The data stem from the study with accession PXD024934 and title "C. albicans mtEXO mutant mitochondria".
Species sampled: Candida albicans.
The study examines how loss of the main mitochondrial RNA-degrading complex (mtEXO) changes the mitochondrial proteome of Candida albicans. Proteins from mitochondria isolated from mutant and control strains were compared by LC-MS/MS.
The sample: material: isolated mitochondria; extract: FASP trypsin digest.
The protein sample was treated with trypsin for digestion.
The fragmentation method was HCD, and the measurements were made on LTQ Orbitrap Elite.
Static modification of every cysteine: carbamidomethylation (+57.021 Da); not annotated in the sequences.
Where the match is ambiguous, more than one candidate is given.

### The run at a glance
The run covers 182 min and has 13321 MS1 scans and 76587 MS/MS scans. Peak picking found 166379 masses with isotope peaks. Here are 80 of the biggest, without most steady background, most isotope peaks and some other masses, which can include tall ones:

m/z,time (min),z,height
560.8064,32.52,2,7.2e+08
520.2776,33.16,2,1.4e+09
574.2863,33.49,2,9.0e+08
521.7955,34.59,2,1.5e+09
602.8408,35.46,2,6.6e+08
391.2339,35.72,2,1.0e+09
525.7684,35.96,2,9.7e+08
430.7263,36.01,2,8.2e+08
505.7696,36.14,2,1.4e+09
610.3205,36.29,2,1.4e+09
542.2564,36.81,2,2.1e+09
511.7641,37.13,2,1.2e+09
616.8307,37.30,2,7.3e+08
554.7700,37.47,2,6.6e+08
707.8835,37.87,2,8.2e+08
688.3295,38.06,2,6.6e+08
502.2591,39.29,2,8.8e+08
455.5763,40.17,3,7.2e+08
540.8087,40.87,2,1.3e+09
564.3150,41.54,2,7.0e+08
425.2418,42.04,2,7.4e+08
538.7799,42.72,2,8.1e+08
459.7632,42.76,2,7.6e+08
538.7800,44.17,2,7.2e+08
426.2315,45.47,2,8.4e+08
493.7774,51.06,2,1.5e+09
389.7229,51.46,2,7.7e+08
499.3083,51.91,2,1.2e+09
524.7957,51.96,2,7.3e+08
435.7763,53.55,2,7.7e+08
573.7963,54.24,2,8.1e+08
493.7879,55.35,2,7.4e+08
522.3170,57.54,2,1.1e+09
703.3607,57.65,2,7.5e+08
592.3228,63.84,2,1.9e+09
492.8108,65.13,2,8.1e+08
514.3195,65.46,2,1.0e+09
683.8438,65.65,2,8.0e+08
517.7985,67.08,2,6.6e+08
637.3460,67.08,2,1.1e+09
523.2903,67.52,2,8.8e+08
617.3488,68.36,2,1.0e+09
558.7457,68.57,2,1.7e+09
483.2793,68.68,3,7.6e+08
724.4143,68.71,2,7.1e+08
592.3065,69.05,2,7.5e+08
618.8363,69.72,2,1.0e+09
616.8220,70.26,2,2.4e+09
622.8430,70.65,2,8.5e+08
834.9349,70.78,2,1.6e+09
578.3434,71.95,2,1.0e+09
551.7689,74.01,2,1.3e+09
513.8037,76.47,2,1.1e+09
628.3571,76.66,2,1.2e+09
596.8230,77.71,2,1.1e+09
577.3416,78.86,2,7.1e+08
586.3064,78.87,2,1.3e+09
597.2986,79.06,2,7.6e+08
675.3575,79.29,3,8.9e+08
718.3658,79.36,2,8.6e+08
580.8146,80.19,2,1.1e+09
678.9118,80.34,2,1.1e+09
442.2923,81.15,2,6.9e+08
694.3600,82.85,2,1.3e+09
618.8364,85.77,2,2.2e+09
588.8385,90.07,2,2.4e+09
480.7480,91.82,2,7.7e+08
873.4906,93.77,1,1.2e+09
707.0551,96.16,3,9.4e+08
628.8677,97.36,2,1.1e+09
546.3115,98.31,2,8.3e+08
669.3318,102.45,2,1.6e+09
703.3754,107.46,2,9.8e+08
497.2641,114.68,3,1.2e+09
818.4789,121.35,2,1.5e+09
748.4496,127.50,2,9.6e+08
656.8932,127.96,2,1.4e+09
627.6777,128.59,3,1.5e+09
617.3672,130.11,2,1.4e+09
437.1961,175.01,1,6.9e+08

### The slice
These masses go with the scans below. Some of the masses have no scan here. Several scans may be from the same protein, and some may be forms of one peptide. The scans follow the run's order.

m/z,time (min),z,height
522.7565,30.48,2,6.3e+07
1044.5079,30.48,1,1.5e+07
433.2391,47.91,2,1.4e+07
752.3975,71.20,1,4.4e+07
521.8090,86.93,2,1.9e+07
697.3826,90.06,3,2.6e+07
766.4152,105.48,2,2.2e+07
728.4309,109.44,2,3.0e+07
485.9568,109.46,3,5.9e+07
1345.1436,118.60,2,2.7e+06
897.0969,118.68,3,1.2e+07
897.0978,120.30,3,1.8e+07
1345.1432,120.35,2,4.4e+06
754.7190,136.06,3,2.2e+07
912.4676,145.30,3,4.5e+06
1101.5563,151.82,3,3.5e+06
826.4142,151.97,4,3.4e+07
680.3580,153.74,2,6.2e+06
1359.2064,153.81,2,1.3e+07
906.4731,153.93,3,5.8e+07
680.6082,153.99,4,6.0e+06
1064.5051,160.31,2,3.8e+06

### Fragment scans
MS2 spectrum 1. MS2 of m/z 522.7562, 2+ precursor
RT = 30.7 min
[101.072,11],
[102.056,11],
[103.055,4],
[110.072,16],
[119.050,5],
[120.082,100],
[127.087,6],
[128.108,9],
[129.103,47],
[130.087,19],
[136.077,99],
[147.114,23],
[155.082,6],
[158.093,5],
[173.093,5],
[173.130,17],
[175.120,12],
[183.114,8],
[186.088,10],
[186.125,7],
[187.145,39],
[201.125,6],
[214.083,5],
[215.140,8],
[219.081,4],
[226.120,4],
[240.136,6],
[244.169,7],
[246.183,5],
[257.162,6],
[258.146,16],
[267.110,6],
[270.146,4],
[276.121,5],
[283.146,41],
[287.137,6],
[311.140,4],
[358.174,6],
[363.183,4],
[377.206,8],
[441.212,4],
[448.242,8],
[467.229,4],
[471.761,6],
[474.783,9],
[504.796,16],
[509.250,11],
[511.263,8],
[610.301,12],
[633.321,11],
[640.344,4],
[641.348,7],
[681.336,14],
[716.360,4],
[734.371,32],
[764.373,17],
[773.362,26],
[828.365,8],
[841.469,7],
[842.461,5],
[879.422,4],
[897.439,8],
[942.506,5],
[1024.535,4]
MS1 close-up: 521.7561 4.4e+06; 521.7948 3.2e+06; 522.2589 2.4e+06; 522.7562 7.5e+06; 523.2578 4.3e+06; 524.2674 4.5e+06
Sequence: FYTGQATEK
Confidence: firm, 99%
Source protein: NADH dehydrogenase [ubiquinone] flavoprotein 1, mitochondrial (NDH51, Q59TD5)
Marked peaks: 101.072 [immonium Q], 102.056 [immonium E], 120.082 [immonium F], 129.103 [y_1-18], 130.087 [y_1-17], 136.077 [immonium Y], 147.114 [y_1], 155.082 [int(AT-18)], 158.093 [int(GQ-28)], 173.093 [int(AT)], 186.088 [int(GQ)], 258.146 [y_2-18], 283.146 [a_2], 287.137 [int(TGQ)], 311.140 [b_2], 358.174 [int(TGQA)], 377.206 [y_3], 448.242 [y_4], 633.321 [y_6], 716.360 [y_7-18], 734.371 [y_7], 879.422 [y_8-18], 897.439 [y_8]

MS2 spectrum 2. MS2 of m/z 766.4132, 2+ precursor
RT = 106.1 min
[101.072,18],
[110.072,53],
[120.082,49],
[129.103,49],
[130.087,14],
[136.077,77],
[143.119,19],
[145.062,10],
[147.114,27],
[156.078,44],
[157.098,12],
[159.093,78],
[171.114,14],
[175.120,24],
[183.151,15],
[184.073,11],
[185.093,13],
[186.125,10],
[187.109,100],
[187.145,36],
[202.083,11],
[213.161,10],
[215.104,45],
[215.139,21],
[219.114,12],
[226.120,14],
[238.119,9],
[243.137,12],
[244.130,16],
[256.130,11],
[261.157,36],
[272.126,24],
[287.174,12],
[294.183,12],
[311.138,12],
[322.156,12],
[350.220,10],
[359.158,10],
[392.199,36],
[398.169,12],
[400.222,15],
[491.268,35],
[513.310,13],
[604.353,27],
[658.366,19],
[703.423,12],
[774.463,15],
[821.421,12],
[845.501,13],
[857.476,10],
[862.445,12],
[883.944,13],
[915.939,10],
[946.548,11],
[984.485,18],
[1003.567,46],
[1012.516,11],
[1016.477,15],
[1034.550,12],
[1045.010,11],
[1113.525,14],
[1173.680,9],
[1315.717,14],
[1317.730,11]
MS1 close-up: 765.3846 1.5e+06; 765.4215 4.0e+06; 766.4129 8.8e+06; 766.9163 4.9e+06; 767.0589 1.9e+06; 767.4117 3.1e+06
Sequence: DVGSGLGTAAVIVMNK
Confidence: firm, 99%
Source protein: NADH dehydrogenase [ubiquinone] flavoprotein 1, mitochondrial (NDH51, Q59TD5)
Marked peaks: 129.103 [y_1-18], 130.087 [y_1-17], 147.114 [y_1], 184.073 [int(GSG-18)], 187.109 [a_2], 202.083 [int(GSG)], 215.104 [b_2], 244.130 [a_3], 261.157 [y_2], 272.126 [b_3], 359.158 [b_4], 392.199 [y_3], 398.169 [b_5-18], 491.268 [y_4], 604.353 [y_5], 703.423 [y_6], 774.463 [y_7], 845.501 [y_8], 946.548 [y_9], 1003.567 [y_10], 1173.680 [y_12], 1317.730 [y_14]

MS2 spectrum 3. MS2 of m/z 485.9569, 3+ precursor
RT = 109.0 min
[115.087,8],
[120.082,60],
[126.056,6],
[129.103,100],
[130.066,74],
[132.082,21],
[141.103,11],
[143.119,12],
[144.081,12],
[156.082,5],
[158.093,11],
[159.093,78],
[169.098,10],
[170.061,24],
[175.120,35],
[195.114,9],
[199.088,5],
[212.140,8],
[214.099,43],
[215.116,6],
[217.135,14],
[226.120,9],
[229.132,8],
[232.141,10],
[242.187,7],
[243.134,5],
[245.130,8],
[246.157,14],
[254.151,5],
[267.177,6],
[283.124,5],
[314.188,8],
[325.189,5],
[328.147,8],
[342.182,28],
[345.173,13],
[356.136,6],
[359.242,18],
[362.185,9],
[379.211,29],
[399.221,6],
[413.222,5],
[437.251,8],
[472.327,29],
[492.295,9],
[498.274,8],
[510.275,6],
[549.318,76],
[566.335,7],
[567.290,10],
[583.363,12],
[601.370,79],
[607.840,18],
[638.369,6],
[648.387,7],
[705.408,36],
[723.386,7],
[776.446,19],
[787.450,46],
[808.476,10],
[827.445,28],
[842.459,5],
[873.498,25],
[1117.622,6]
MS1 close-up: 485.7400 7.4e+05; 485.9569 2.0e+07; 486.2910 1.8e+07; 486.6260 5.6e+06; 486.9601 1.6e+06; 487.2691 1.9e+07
Sequence: LKPPFPAGVGLFGR
Confidence: firm, 99%
Source protein: NADH dehydrogenase [ubiquinone] flavoprotein 1, mitochondrial (NDH51, Q59TD5)
Marked peaks: 120.082 [immonium F], 158.093 [y_1-17], 175.120 [y_1], 215.116 [y_2-17], 226.120 [int(PAG)], 232.141 [y_2], 242.187 [b_2], 325.189 [int(PAGV)], 342.182 [int(PPF)], 362.185 [y_3-17], 379.211 [y_3], 413.222 [int(PFPA)], 437.251 [y_9^2+], 492.295 [y_4], 510.275 [int(PPFPA)], 549.318 [y_5], 566.335 [b_5-17], 583.363 [b_5], 607.840 [y_12^2+], 648.387 [y_6], 705.408 [y_7], 776.446 [y_8], 808.476 [b_8], 873.498 [y_9], 1117.622 [y_11]

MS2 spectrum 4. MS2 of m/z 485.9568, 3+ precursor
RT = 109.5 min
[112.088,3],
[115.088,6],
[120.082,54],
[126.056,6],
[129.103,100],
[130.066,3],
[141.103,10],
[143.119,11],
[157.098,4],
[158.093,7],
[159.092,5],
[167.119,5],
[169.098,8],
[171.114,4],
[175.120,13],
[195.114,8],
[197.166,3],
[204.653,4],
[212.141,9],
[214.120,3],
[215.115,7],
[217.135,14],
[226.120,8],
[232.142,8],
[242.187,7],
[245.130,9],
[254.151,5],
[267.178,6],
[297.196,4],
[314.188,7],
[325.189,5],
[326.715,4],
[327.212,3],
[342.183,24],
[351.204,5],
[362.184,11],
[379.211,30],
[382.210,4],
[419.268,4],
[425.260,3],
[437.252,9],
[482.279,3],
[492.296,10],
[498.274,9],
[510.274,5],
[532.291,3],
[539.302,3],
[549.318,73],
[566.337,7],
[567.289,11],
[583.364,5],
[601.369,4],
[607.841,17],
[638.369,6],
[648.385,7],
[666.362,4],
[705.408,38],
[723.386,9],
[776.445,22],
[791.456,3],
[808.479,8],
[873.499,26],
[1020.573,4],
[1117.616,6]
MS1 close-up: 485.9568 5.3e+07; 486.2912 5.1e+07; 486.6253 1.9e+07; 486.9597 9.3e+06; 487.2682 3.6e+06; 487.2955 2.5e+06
Same precursor as scan 3. The peaks in common include that scan's y_5, y_6, y_7, y_8, y_9, y_9^2+, y_11 and y_12^2+.
Sequence: LKPPFPAGVGLFGR
Confidence: firm, 98%
Source protein: NADH dehydrogenase [ubiquinone] flavoprotein 1, mitochondrial (NDH51, Q59TD5)
Marked peaks: 112.088 [immonium R-17], 120.082 [immonium F], 129.103 [int(GV-28)], 141.103 [int(PA-28)], 143.119 [int(GL-28)], 157.098 [int(GV)], 158.093 [y_1-17], 167.119 [int(PP-28)], 169.098 [int(PA)], 171.114 [int(GL)], 175.120 [y_1], 195.114 [int(PP)], 214.120 [int(GVG)], 215.115 [y_2-17], 217.135 [int(PF-28)], 226.120 [int(PAG)], 232.142 [y_2], 242.187 [b_2], 245.130 [int(PF)], 325.189 [int(PAGV)], 342.183 [int(PPF)], 362.184 [y_3-17], 379.211 [y_3], 382.210 [int(PAGVG)], 419.268 [b_4-17], 437.252 [y_9^2+], 492.296 [y_4], 510.274 [int(PPFPA)], 532.291 [y_5-17], 549.318 [y_5], 566.337 [b_5-17], 583.364 [b_5], 607.841 [y_12^2+], 648.385 [y_6], 705.408 [y_7], 776.445 [y_8], 791.456 [b_8-17], 808.479 [b_8], 873.499 [y_9], 1020.573 [y_10], 1117.616 [y_11]

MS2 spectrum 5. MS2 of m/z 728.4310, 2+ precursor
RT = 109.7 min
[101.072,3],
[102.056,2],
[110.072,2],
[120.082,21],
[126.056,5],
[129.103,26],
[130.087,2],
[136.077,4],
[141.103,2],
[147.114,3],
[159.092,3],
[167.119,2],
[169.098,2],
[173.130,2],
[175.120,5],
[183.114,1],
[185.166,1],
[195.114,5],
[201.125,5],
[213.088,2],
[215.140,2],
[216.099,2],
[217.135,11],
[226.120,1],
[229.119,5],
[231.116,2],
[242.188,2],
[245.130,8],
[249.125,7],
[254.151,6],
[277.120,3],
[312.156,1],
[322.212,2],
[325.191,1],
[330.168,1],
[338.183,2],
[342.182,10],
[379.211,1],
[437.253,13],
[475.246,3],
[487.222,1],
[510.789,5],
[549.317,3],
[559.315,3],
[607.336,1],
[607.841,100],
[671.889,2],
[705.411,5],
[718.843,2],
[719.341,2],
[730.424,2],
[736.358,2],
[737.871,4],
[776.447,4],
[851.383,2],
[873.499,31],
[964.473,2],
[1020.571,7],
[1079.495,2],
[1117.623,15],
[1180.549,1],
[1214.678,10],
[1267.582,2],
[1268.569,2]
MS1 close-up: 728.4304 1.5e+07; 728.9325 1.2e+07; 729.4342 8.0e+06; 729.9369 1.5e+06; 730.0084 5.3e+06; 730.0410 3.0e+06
The same neutral mass as scan 4, at another charge and at about the same time. Recurring here: that scan's y_5, y_7, y_8, y_9, y_9^2+, y_10, y_11 and y_12^2+.
Sequence: LKPPFPAGVGLFGR
Confidence: firm, 99%
Source protein: NADH dehydrogenase [ubiquinone] flavoprotein 1, mitochondrial (NDH51, Q59TD5)
Marked peaks: 120.082 [immonium F], 141.103 [int(PA-28)], 167.119 [int(PP-28)], 169.098 [int(PA)], 175.120 [y_1], 195.114 [int(PP)], 217.135 [int(PF-28)], 226.120 [int(PAG)], 242.188 [b_2], 245.130 [int(PF)], 322.212 [b_3-17], 325.191 [int(PAGV)], 342.182 [int(PPF)], 379.211 [y_3], 437.253 [y_9^2+], 510.789 [y_10^2+], 549.317 [y_5], 559.315 [y_11^2+], 607.841 [y_12^2+], 671.889 [y_13^2+], 705.411 [y_7], 776.447 [y_8], 873.499 [y_9], 1020.571 [y_10], 1117.623 [y_11], 1214.678 [y_12]

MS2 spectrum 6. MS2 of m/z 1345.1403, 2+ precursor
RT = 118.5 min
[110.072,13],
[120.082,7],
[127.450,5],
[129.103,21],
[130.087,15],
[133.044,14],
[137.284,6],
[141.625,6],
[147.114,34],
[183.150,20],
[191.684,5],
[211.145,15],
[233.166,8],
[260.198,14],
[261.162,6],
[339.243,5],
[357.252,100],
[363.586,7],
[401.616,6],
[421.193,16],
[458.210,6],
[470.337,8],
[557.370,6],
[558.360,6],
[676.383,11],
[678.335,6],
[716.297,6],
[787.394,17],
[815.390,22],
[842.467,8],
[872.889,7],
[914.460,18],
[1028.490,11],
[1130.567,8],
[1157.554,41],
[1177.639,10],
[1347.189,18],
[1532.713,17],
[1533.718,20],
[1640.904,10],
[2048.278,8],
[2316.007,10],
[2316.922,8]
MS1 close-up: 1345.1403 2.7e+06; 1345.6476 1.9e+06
Sequence: LFCISGHVNEPCTVEEEMSIPLK
Confidence: firm, 99%
Source protein: NADH dehydrogenase [ubiquinone] flavoprotein 1, mitochondrial (NDH51, Q59TD5)
Marked peaks: 110.072 [immonium H], 120.082 [immonium F], 129.103 [y_1-18], 130.087 [y_1-17], 133.044 [immonium C(cam)], 147.114 [y_1], 183.150 [int(IP-28)], 211.145 [int(IP)], 233.166 [a_2], 260.198 [y_2], 261.162 [b_2], 339.243 [y_3-18], 357.252 [y_3], 421.193 [b_3], 458.210 [int(PCTV)], 470.337 [y_4], 557.370 [y_5], 678.335 [b_6], 716.297 [int(PCTVEE)], 787.394 [a_7], 815.390 [b_7], 914.460 [b_8], 1157.554 [b_10], 2316.007 [b_20-17]

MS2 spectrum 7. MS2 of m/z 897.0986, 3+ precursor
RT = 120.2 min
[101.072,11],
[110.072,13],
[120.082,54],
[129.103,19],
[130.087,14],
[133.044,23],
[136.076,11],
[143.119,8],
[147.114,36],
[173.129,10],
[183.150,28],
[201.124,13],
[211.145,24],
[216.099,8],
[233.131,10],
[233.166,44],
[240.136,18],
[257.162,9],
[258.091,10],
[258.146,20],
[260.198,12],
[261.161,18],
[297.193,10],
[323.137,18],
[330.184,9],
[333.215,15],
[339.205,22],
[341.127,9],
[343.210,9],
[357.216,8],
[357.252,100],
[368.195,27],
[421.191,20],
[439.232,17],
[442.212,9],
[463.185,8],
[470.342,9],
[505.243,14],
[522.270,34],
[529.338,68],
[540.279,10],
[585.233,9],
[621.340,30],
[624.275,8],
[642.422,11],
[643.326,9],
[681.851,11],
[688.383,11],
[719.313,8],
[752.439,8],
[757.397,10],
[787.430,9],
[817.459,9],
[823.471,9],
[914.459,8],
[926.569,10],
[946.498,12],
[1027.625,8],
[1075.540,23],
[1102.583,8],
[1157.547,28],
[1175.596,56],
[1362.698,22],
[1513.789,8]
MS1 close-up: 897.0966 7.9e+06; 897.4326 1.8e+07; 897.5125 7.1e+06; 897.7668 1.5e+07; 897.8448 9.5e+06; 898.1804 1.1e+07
The same neutral mass as scan 6, at another charge, but 2 min later. Recurring here: that scan's b_2, b_3, b_8, b_10, y_1, y_2 and y_3.
Sequence: LFCISGHVNEPCTVEEEMSIPLK
Confidence: firm, 99%
Source protein: NADH dehydrogenase [ubiquinone] flavoprotein 1, mitochondrial (NDH51, Q59TD5)
Marked peaks: 110.072 [immonium H], 120.082 [immonium F], 129.103 [y_1-18], 130.087 [y_1-17], 133.044 [immonium C(cam)], 147.114 [y_1], 233.166 [a_2], 240.136 [int(ISG-18)], 258.146 [int(ISG)], 260.198 [y_2], 261.161 [b_2], 357.252 [y_3], 421.191 [b_3], 817.459 [y_7], 914.459 [b_8], 946.498 [y_8], 1075.540 [y_9], 1157.547 [b_10]

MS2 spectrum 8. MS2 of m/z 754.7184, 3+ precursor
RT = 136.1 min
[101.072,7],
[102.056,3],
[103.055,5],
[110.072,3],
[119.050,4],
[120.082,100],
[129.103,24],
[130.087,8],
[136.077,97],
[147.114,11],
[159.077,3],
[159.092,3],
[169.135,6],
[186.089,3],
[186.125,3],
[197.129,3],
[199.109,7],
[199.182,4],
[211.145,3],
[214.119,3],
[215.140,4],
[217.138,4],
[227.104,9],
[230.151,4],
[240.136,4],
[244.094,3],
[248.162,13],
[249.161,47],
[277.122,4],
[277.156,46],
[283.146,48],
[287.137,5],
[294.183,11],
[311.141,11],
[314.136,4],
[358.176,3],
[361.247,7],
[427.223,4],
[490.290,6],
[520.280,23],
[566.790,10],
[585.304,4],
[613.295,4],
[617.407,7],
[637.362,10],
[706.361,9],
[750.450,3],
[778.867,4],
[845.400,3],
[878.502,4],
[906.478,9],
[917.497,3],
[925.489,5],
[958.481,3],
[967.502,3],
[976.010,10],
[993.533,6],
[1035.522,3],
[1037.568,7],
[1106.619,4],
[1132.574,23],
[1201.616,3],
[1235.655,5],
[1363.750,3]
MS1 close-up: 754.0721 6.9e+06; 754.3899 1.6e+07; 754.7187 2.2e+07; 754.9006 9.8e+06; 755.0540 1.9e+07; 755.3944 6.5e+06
Sequence: FYTGQATEKEIDQIFELTK isolated at M+1
Confidence: firm, 99%
Source protein: NADH dehydrogenase [ubiquinone] flavoprotein 1, mitochondrial (NDH51, Q59TD5)
Marked peaks: 101.072 [immonium Q], 102.056 [immonium E], 120.082 [immonium F], 129.103 [y_1-18], 130.087 [y_1-17], 136.077 [immonium Y], 147.114 [y_1], 159.077 [int(TG)], 186.089 [int(GQ)], 197.129 [int(LT-18)], 215.140 [int(LT)], 230.151 [y_2-18], 244.094 [int(DQ)], 248.162 [y_2], 277.122 [int(FE)], 283.146 [a_2], 287.137 [int(TGQ)], 311.141 [b_2], 358.176 [int(TGQA)], 361.247 [y_3], 490.290 [y_4], 637.362 [y_5], 750.450 [y_6], 878.502 [y_7], 925.489 [y_16^2+], 967.502 [y_17-17^2+], 976.010 [y_17^2+], 993.533 [y_8], 1106.619 [y_9], 1235.655 [y_10], 1363.750 [y_11]

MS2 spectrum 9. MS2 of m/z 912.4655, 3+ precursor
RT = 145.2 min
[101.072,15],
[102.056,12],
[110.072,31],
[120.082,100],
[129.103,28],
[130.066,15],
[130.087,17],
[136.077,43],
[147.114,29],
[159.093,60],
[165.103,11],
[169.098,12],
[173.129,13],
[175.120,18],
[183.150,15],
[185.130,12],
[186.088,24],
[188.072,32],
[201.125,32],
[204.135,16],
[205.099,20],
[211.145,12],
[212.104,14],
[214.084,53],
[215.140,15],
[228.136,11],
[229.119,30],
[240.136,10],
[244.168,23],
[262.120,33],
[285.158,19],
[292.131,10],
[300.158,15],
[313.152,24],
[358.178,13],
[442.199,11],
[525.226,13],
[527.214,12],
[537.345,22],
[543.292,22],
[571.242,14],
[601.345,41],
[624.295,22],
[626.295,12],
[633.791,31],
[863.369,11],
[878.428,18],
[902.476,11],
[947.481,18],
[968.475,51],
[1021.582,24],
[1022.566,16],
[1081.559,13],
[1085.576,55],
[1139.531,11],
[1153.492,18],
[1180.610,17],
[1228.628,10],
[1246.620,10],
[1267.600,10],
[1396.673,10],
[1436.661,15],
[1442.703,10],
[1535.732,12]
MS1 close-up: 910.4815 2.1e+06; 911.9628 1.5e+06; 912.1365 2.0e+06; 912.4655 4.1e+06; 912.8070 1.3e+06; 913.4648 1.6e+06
Sequence: HCGGIVGGWDNLLGVIPGGSSVPIM(+15.99)PK isolated at M+2
Confidence: good, 90%
Source protein: NADH dehydrogenase [ubiquinone] flavoprotein 1, mitochondrial (NDH51, Q59TD5)
Marked peaks: 110.072 [immonium H], 129.103 [y_1-18], 130.087 [y_1-17], 147.114 [y_1], 159.093 [immonium W], 212.104 [int(PGG)], 228.136 [int(GGI)], 244.168 [y_2], 525.226 [b_5], 537.345 [y_5-64], 543.292 [y_11^2+], 601.345 [y_5], 624.295 [b_6], 633.791 [b_12^2+], 1085.576 [y_11], 1153.492 [b_11], 1436.661 [b_14], 1535.732 [b_15]

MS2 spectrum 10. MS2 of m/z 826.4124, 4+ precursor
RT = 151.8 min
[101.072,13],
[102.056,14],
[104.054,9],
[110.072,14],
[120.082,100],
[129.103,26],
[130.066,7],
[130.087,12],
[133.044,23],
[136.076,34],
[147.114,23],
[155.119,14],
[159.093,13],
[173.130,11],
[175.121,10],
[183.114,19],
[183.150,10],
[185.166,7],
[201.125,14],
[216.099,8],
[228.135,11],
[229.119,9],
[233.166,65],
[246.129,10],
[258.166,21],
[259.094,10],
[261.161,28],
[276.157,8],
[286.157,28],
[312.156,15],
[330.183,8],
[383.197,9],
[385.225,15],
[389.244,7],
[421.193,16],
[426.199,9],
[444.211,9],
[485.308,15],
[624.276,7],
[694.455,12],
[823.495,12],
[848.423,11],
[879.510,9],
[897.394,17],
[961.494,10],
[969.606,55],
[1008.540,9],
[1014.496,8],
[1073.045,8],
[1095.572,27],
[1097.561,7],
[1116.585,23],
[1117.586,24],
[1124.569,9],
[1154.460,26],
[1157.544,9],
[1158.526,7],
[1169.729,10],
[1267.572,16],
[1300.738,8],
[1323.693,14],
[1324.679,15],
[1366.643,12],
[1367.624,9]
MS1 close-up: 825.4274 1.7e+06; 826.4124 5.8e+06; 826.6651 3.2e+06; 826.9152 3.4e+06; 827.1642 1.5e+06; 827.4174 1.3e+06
Sequence: LFCISGHVNEPCTVEEEMSIPLKELLEK isolated at M+1
Confidence: fair, 75%
Other possibilities: LFCISGHVN(+0.98)EPCTVEEEMSIPLKELLEK (speculative, 10%)
A deamidated peptide is hard to tell from a heavier isotope of the unmodified one.
Source protein: NADH dehydrogenase [ubiquinone] flavoprotein 1, mitochondrial (NDH51, Q59TD5)
Marked peaks, assuming the first: 102.056 [immonium E], 104.054 [immonium M], 110.072 [immonium H], 120.082 [immonium F], 129.103 [y_1-18], 130.066 [y_2-17^2+], 130.087 [y_1-17], 133.044 [immonium C(cam)], 147.114 [y_1], 233.166 [a_2], 261.161 [b_2], 276.157 [y_2], 389.244 [y_3], 421.193 [b_3], 485.308 [y_8^2+], 694.455 [int(PLKELL)], 969.606 [y_8], 1014.496 [y_26^3+], 1073.045 [y_18^2+], 1157.544 [b_10], 1158.526 [b_20-17^2+], 1169.729 [y_10]

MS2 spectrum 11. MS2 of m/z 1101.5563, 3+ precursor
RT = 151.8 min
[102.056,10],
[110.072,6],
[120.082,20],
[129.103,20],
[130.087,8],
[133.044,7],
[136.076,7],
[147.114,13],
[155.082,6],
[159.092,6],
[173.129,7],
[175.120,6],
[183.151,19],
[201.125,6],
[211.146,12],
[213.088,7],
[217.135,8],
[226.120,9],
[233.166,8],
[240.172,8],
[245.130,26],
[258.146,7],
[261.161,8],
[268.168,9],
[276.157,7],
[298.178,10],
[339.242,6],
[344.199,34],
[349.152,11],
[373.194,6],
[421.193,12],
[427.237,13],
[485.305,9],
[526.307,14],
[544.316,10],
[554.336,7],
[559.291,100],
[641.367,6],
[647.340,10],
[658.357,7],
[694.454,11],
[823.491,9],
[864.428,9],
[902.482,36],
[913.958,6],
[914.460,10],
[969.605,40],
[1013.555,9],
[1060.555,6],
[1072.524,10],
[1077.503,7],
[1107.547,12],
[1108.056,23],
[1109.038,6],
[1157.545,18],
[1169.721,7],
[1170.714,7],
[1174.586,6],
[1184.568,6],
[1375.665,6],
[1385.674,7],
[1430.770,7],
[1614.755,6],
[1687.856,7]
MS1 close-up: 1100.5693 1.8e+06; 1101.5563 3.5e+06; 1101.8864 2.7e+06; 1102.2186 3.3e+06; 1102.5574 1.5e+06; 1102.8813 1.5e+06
Sequence: LFCISGHVNEPCTVEEEMSIPLKELLEK isolated at M+1
Confidence: good, 90%
Source protein: NADH dehydrogenase [ubiquinone] flavoprotein 1, mitochondrial (NDH51, Q59TD5)
Marked peaks: 102.056 [immonium E], 110.072 [immonium H], 120.082 [immonium F], 129.103 [y_1-18], 130.087 [y_1-17], 133.044 [immonium C(cam)], 147.114 [y_1], 233.166 [a_2], 258.146 [y_2-18], 261.161 [b_2], 276.157 [y_2], 298.178 [int(SIP)], 339.242 [int(PLK)], 421.193 [b_3], 485.305 [y_8^2+], 694.454 [int(PLKELL)], 914.460 [b_8], 969.605 [y_8], 1157.545 [b_10], 1169.721 [y_10], 1614.755 [b_14]

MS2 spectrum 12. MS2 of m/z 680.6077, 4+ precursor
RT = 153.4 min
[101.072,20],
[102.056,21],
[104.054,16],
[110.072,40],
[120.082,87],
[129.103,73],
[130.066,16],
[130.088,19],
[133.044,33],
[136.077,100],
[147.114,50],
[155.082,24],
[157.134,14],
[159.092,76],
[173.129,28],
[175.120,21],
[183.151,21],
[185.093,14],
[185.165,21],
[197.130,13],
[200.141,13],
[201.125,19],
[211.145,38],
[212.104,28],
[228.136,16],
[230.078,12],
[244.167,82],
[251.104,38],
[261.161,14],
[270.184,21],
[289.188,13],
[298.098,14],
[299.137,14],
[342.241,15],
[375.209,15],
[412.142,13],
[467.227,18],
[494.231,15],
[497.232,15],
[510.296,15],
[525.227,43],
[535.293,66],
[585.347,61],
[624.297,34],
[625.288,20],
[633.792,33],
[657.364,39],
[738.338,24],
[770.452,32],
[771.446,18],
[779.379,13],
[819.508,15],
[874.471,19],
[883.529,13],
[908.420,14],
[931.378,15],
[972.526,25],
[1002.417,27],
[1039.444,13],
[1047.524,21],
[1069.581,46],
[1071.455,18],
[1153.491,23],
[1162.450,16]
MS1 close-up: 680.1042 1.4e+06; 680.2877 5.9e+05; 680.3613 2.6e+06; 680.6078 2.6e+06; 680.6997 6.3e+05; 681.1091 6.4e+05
Sequence: HCGGIVGGWDNLLGVIPGGSSVPIMPK isolated at M+2
Confidence: firm, 99%
Source protein: NADH dehydrogenase [ubiquinone] flavoprotein 1, mitochondrial (NDH51, Q59TD5)
Marked peaks: 104.054 [immonium M], 110.072 [immonium H], 129.103 [y_1-18], 130.088 [y_1-17], 133.044 [immonium C(cam)], 147.114 [y_1], 159.092 [immonium W], 212.104 [int(PGG)], 228.136 [int(GGI)], 244.167 [y_2], 270.184 [int(GIV)], 298.098 [b_2], 299.137 [int(PGGS)], 375.209 [y_3], 412.142 [b_4], 497.232 [a_5], 525.227 [b_5], 535.293 [y_11^2+], 585.347 [y_5], 624.297 [b_6], 633.792 [b_12^2+], 738.338 [b_8], 771.446 [y_7], 972.526 [y_10], 1039.444 [b_10], 1069.581 [y_11], 1153.491 [b_11]

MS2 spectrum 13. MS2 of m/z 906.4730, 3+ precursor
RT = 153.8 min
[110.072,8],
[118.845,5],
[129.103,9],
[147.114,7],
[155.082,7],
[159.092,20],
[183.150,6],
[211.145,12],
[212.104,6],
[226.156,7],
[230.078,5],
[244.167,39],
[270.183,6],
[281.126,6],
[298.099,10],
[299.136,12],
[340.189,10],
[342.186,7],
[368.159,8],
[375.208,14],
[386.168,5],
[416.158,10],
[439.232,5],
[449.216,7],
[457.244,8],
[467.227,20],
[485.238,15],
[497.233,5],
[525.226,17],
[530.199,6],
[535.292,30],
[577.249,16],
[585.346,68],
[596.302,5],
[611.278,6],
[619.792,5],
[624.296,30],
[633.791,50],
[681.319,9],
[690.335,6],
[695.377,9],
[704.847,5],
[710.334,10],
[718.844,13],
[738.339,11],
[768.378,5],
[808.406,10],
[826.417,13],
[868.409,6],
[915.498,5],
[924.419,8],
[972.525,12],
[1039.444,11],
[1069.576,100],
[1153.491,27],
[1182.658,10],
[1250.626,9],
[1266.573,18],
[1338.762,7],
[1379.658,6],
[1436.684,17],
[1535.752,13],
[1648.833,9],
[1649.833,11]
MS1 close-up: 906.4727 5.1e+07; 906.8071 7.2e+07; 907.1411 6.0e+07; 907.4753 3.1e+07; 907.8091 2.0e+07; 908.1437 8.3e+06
Sequence: HCGGIVGGWDNLLGVIPGGSSVPIMPK
Confidence: firm, 99%
Source protein: NADH dehydrogenase [ubiquinone] flavoprotein 1, mitochondrial (NDH51, Q59TD5)
Marked peaks: 110.072 [immonium H], 129.103 [y_1-18], 147.114 [y_1], 155.082 [int(PG)], 159.092 [immonium W], 183.150 [int(IP-28)], 211.145 [int(IP)], 212.104 [int(PGG)], 226.156 [y_2-18], 230.078 [int(DN)], 244.167 [y_2], 270.183 [int(GIV)], 298.099 [b_2], 299.136 [int(PGGS)], 342.186 [int(PIM)], 375.208 [y_3], 386.168 [int(PGGSS)], 416.158 [int(WDN)], 485.238 [int(PGGSSV)], 497.233 [a_5], 525.226 [b_5], 535.292 [y_11^2+], 577.249 [b_11^2+], 585.346 [y_5], 596.302 [a_6], 624.296 [b_6], 633.791 [b_12^2+], 681.319 [b_7], 690.335 [b_13^2+], 710.334 [b_14-17^2+], 718.844 [b_14^2+], 738.339 [b_8], 768.378 [b_15^2+], 915.498 [y_9], 924.419 [b_9], 972.525 [y_10], 1039.444 [b_10], 1069.576 [y_11], 1153.491 [b_11], 1182.658 [y_12], 1266.573 [b_12], 1338.762 [y_14], 1379.658 [b_13], 1436.684 [b_14], 1535.752 [b_15], 1648.833 [b_16], 1649.833 [b_16 M+1]

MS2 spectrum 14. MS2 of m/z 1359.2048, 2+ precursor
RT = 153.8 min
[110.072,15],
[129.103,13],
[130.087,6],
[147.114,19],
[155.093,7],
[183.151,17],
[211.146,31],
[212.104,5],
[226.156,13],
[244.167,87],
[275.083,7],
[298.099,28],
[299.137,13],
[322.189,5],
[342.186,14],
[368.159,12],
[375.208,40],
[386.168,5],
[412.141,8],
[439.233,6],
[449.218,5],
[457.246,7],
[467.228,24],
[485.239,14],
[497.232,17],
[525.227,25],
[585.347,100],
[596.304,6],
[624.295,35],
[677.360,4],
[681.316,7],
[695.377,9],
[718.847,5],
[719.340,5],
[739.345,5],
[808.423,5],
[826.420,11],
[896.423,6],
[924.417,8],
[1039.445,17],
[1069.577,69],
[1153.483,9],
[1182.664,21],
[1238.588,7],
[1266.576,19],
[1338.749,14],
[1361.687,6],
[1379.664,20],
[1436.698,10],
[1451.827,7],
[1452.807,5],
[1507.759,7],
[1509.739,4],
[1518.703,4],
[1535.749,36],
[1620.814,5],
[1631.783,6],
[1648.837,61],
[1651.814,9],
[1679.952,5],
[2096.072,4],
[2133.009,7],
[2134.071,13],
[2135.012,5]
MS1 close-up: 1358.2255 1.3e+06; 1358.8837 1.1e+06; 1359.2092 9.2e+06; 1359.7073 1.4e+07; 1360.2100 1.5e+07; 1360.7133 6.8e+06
Same neutral mass as scan 13, in a different charge state and at about the same time. Recurring here: that scan's b_16, y_1, y_2, y_3, y_5, y_11, y_12 and y_14.
Sequence: HCGGIVGGWDNLLGVIPGGSSVPIMPK
Confidence: firm, 99%
Source protein: NADH dehydrogenase [ubiquinone] flavoprotein 1, mitochondrial (NDH51, Q59TD5)
Marked peaks: 110.072 [immonium H], 129.103 [y_1-18], 130.087 [y_1-17], 147.114 [y_1], 183.151 [int(IP-28)], 211.146 [int(IP)], 212.104 [int(PGG)], 226.156 [y_2-18], 244.167 [y_2], 275.083 [int(CGG)], 298.099 [b_2], 299.137 [int(PGGS)], 342.186 [int(PIM)], 375.208 [y_3], 386.168 [int(PGGSS)], 412.141 [b_4], 485.239 [int(PGGSSV)], 497.232 [a_5], 525.227 [b_5], 585.347 [y_5], 596.304 [a_6], 624.295 [b_6], 681.316 [b_7], 718.847 [b_14^2+], 896.423 [a_9], 924.417 [b_9], 1039.445 [b_10], 1069.577 [y_11], 1153.483 [b_11], 1182.664 [y_12], 1238.588 [a_12], 1266.576 [b_12], 1338.749 [y_14], 1379.664 [b_13], 1451.827 [y_15], 1507.759 [a_15], 1535.749 [b_15], 1648.837 [b_16]

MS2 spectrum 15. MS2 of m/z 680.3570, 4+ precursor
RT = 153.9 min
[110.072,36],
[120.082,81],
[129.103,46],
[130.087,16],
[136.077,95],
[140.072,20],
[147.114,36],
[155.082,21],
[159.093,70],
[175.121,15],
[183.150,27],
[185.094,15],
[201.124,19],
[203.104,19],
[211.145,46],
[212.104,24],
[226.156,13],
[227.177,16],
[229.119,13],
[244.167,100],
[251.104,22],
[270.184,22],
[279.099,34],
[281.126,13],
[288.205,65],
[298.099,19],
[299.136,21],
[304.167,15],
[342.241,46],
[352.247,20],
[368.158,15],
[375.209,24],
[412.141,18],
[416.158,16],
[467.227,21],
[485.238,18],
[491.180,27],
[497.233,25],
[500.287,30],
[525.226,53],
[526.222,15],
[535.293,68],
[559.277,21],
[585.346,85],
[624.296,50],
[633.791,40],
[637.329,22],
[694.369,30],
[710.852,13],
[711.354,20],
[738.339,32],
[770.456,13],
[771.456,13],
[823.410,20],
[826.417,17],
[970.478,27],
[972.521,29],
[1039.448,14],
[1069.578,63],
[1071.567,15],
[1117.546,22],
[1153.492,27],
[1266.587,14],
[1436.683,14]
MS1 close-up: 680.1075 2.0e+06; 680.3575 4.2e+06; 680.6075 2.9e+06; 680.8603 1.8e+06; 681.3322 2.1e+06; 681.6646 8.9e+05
Sequence: HCGGIVGGWDNLLGVIPGGSSVPIMPK isolated at M+1
Confidence: firm, 99%
Source protein: NADH dehydrogenase [ubiquinone] flavoprotein 1, mitochondrial (NDH51, Q59TD5)
Marked peaks: 110.072 [immonium H], 129.103 [y_1-18], 130.087 [y_1-17], 147.114 [y_1], 155.082 [int(PG)], 159.093 [immonium W], 183.150 [int(IP-28)], 211.145 [int(IP)], 212.104 [int(PGG)], 226.156 [y_2-18], 227.177 [int(LL)], 244.167 [y_2], 270.184 [int(GIV)], 298.099 [b_2], 299.136 [int(PGGS)], 375.209 [y_3], 412.141 [b_4], 416.158 [int(WDN)], 485.238 [int(PGGSSV)], 497.233 [a_5], 525.226 [b_5], 535.293 [y_11^2+], 585.346 [y_5], 624.296 [b_6], 633.791 [b_12^2+], 738.339 [b_8], 972.521 [y_10], 1039.448 [b_10], 1069.578 [y_11], 1153.492 [b_11], 1266.587 [b_12], 1436.683 [b_14]

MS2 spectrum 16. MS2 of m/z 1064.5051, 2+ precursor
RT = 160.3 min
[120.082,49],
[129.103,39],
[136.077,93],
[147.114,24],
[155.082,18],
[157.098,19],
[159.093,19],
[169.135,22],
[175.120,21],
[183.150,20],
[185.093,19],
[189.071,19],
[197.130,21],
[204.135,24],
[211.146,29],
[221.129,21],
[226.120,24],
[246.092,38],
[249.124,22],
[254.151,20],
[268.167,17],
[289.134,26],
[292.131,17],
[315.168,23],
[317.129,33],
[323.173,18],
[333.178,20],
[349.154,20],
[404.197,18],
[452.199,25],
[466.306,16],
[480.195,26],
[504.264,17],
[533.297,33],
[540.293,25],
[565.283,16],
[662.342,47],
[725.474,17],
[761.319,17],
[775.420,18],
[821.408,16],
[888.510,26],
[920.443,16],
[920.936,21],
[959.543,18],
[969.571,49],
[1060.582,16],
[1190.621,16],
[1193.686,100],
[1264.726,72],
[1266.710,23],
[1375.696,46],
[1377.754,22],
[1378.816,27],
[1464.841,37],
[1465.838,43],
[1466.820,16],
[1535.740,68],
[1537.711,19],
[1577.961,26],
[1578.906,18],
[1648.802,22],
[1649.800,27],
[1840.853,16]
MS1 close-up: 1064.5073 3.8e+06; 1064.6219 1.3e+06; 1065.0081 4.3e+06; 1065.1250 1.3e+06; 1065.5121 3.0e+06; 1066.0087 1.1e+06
Sequence: GMGAYICGEETALIESIEGK
Confidence: firm, 99%
Source protein: NADH dehydrogenase [ubiquinone] flavoprotein 1, mitochondrial (NDH51, Q59TD5)
Marked peaks: 129.103 [y_1-18], 136.077 [immonium Y], 147.114 [y_1], 189.071 [b_2], 204.135 [y_2], 246.092 [b_3], 289.134 [a_4], 292.131 [int(GAY)], 315.168 [y_3-18], 317.129 [b_4], 333.178 [y_3], 452.199 [a_5], 480.195 [b_5], 533.297 [y_5], 662.342 [y_6], 775.420 [y_7], 888.510 [y_8], 959.543 [y_9], 1060.582 [y_10], 1375.696 [y_13], 1535.740 [y_14], 1648.802 [y_15], 1649.800 [y_15 M+1]

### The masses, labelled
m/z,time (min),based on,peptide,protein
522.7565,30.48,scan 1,FYTGQATEK,NDH51
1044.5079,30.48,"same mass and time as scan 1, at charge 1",FYTGQATEK,NDH51
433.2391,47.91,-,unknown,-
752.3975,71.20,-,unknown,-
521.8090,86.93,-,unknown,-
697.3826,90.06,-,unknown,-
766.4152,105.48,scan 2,DVGSGLGTAAVIVMNK,NDH51
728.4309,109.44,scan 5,LKPPFPAGVGLFGR,NDH51
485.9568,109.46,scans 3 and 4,LKPPFPAGVGLFGR,NDH51
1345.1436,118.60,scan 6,LFCISGHVNEPCTVEEEMSIPLK,NDH51
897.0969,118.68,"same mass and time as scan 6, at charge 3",LFCISGHVNEPCTVEEEMSIPLK,NDH51
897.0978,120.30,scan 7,LFCISGHVNEPCTVEEEMSIPLK,NDH51
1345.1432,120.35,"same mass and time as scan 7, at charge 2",LFCISGHVNEPCTVEEEMSIPLK,NDH51
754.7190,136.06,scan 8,FYTGQATEKEIDQIFELTK isolated at M+1,NDH51
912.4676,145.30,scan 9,HCGGIVGGWDNLLGVIPGGSSVPIM(+15.99)PK isolated at M+2,NDH51
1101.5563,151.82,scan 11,LFCISGHVNEPCTVEEEMSIPLKELLEK isolated at M+1,NDH51
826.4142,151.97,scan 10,LFCISGHVNEPCTVEEEMSIPLKELLEK isolated at M+1 (uncertain),NDH51
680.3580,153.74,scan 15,HCGGIVGGWDNLLGVIPGGSSVPIMPK isolated at M+1,NDH51
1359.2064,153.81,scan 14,HCGGIVGGWDNLLGVIPGGSSVPIMPK,NDH51
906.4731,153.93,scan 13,HCGGIVGGWDNLLGVIPGGSSVPIMPK,NDH51
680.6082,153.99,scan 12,HCGGIVGGWDNLLGVIPGGSSVPIMPK isolated at M+2,NDH51
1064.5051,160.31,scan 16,GMGAYICGEETALIESIEGK,NDH51

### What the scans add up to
- Scans 1, 2, 3, 4, 5, 6, 7, 8, 9, 10, 11, 12, 13, 14, 15 and 16: 8 peptides of NADH dehydrogenase [ubiquinone] flavoprotein 1, mitochondrial (NDH51, Q59TD5). These scans cover residues 202-221, 227-240, 277-331, 346-361 and 401-419 of its 490 residues.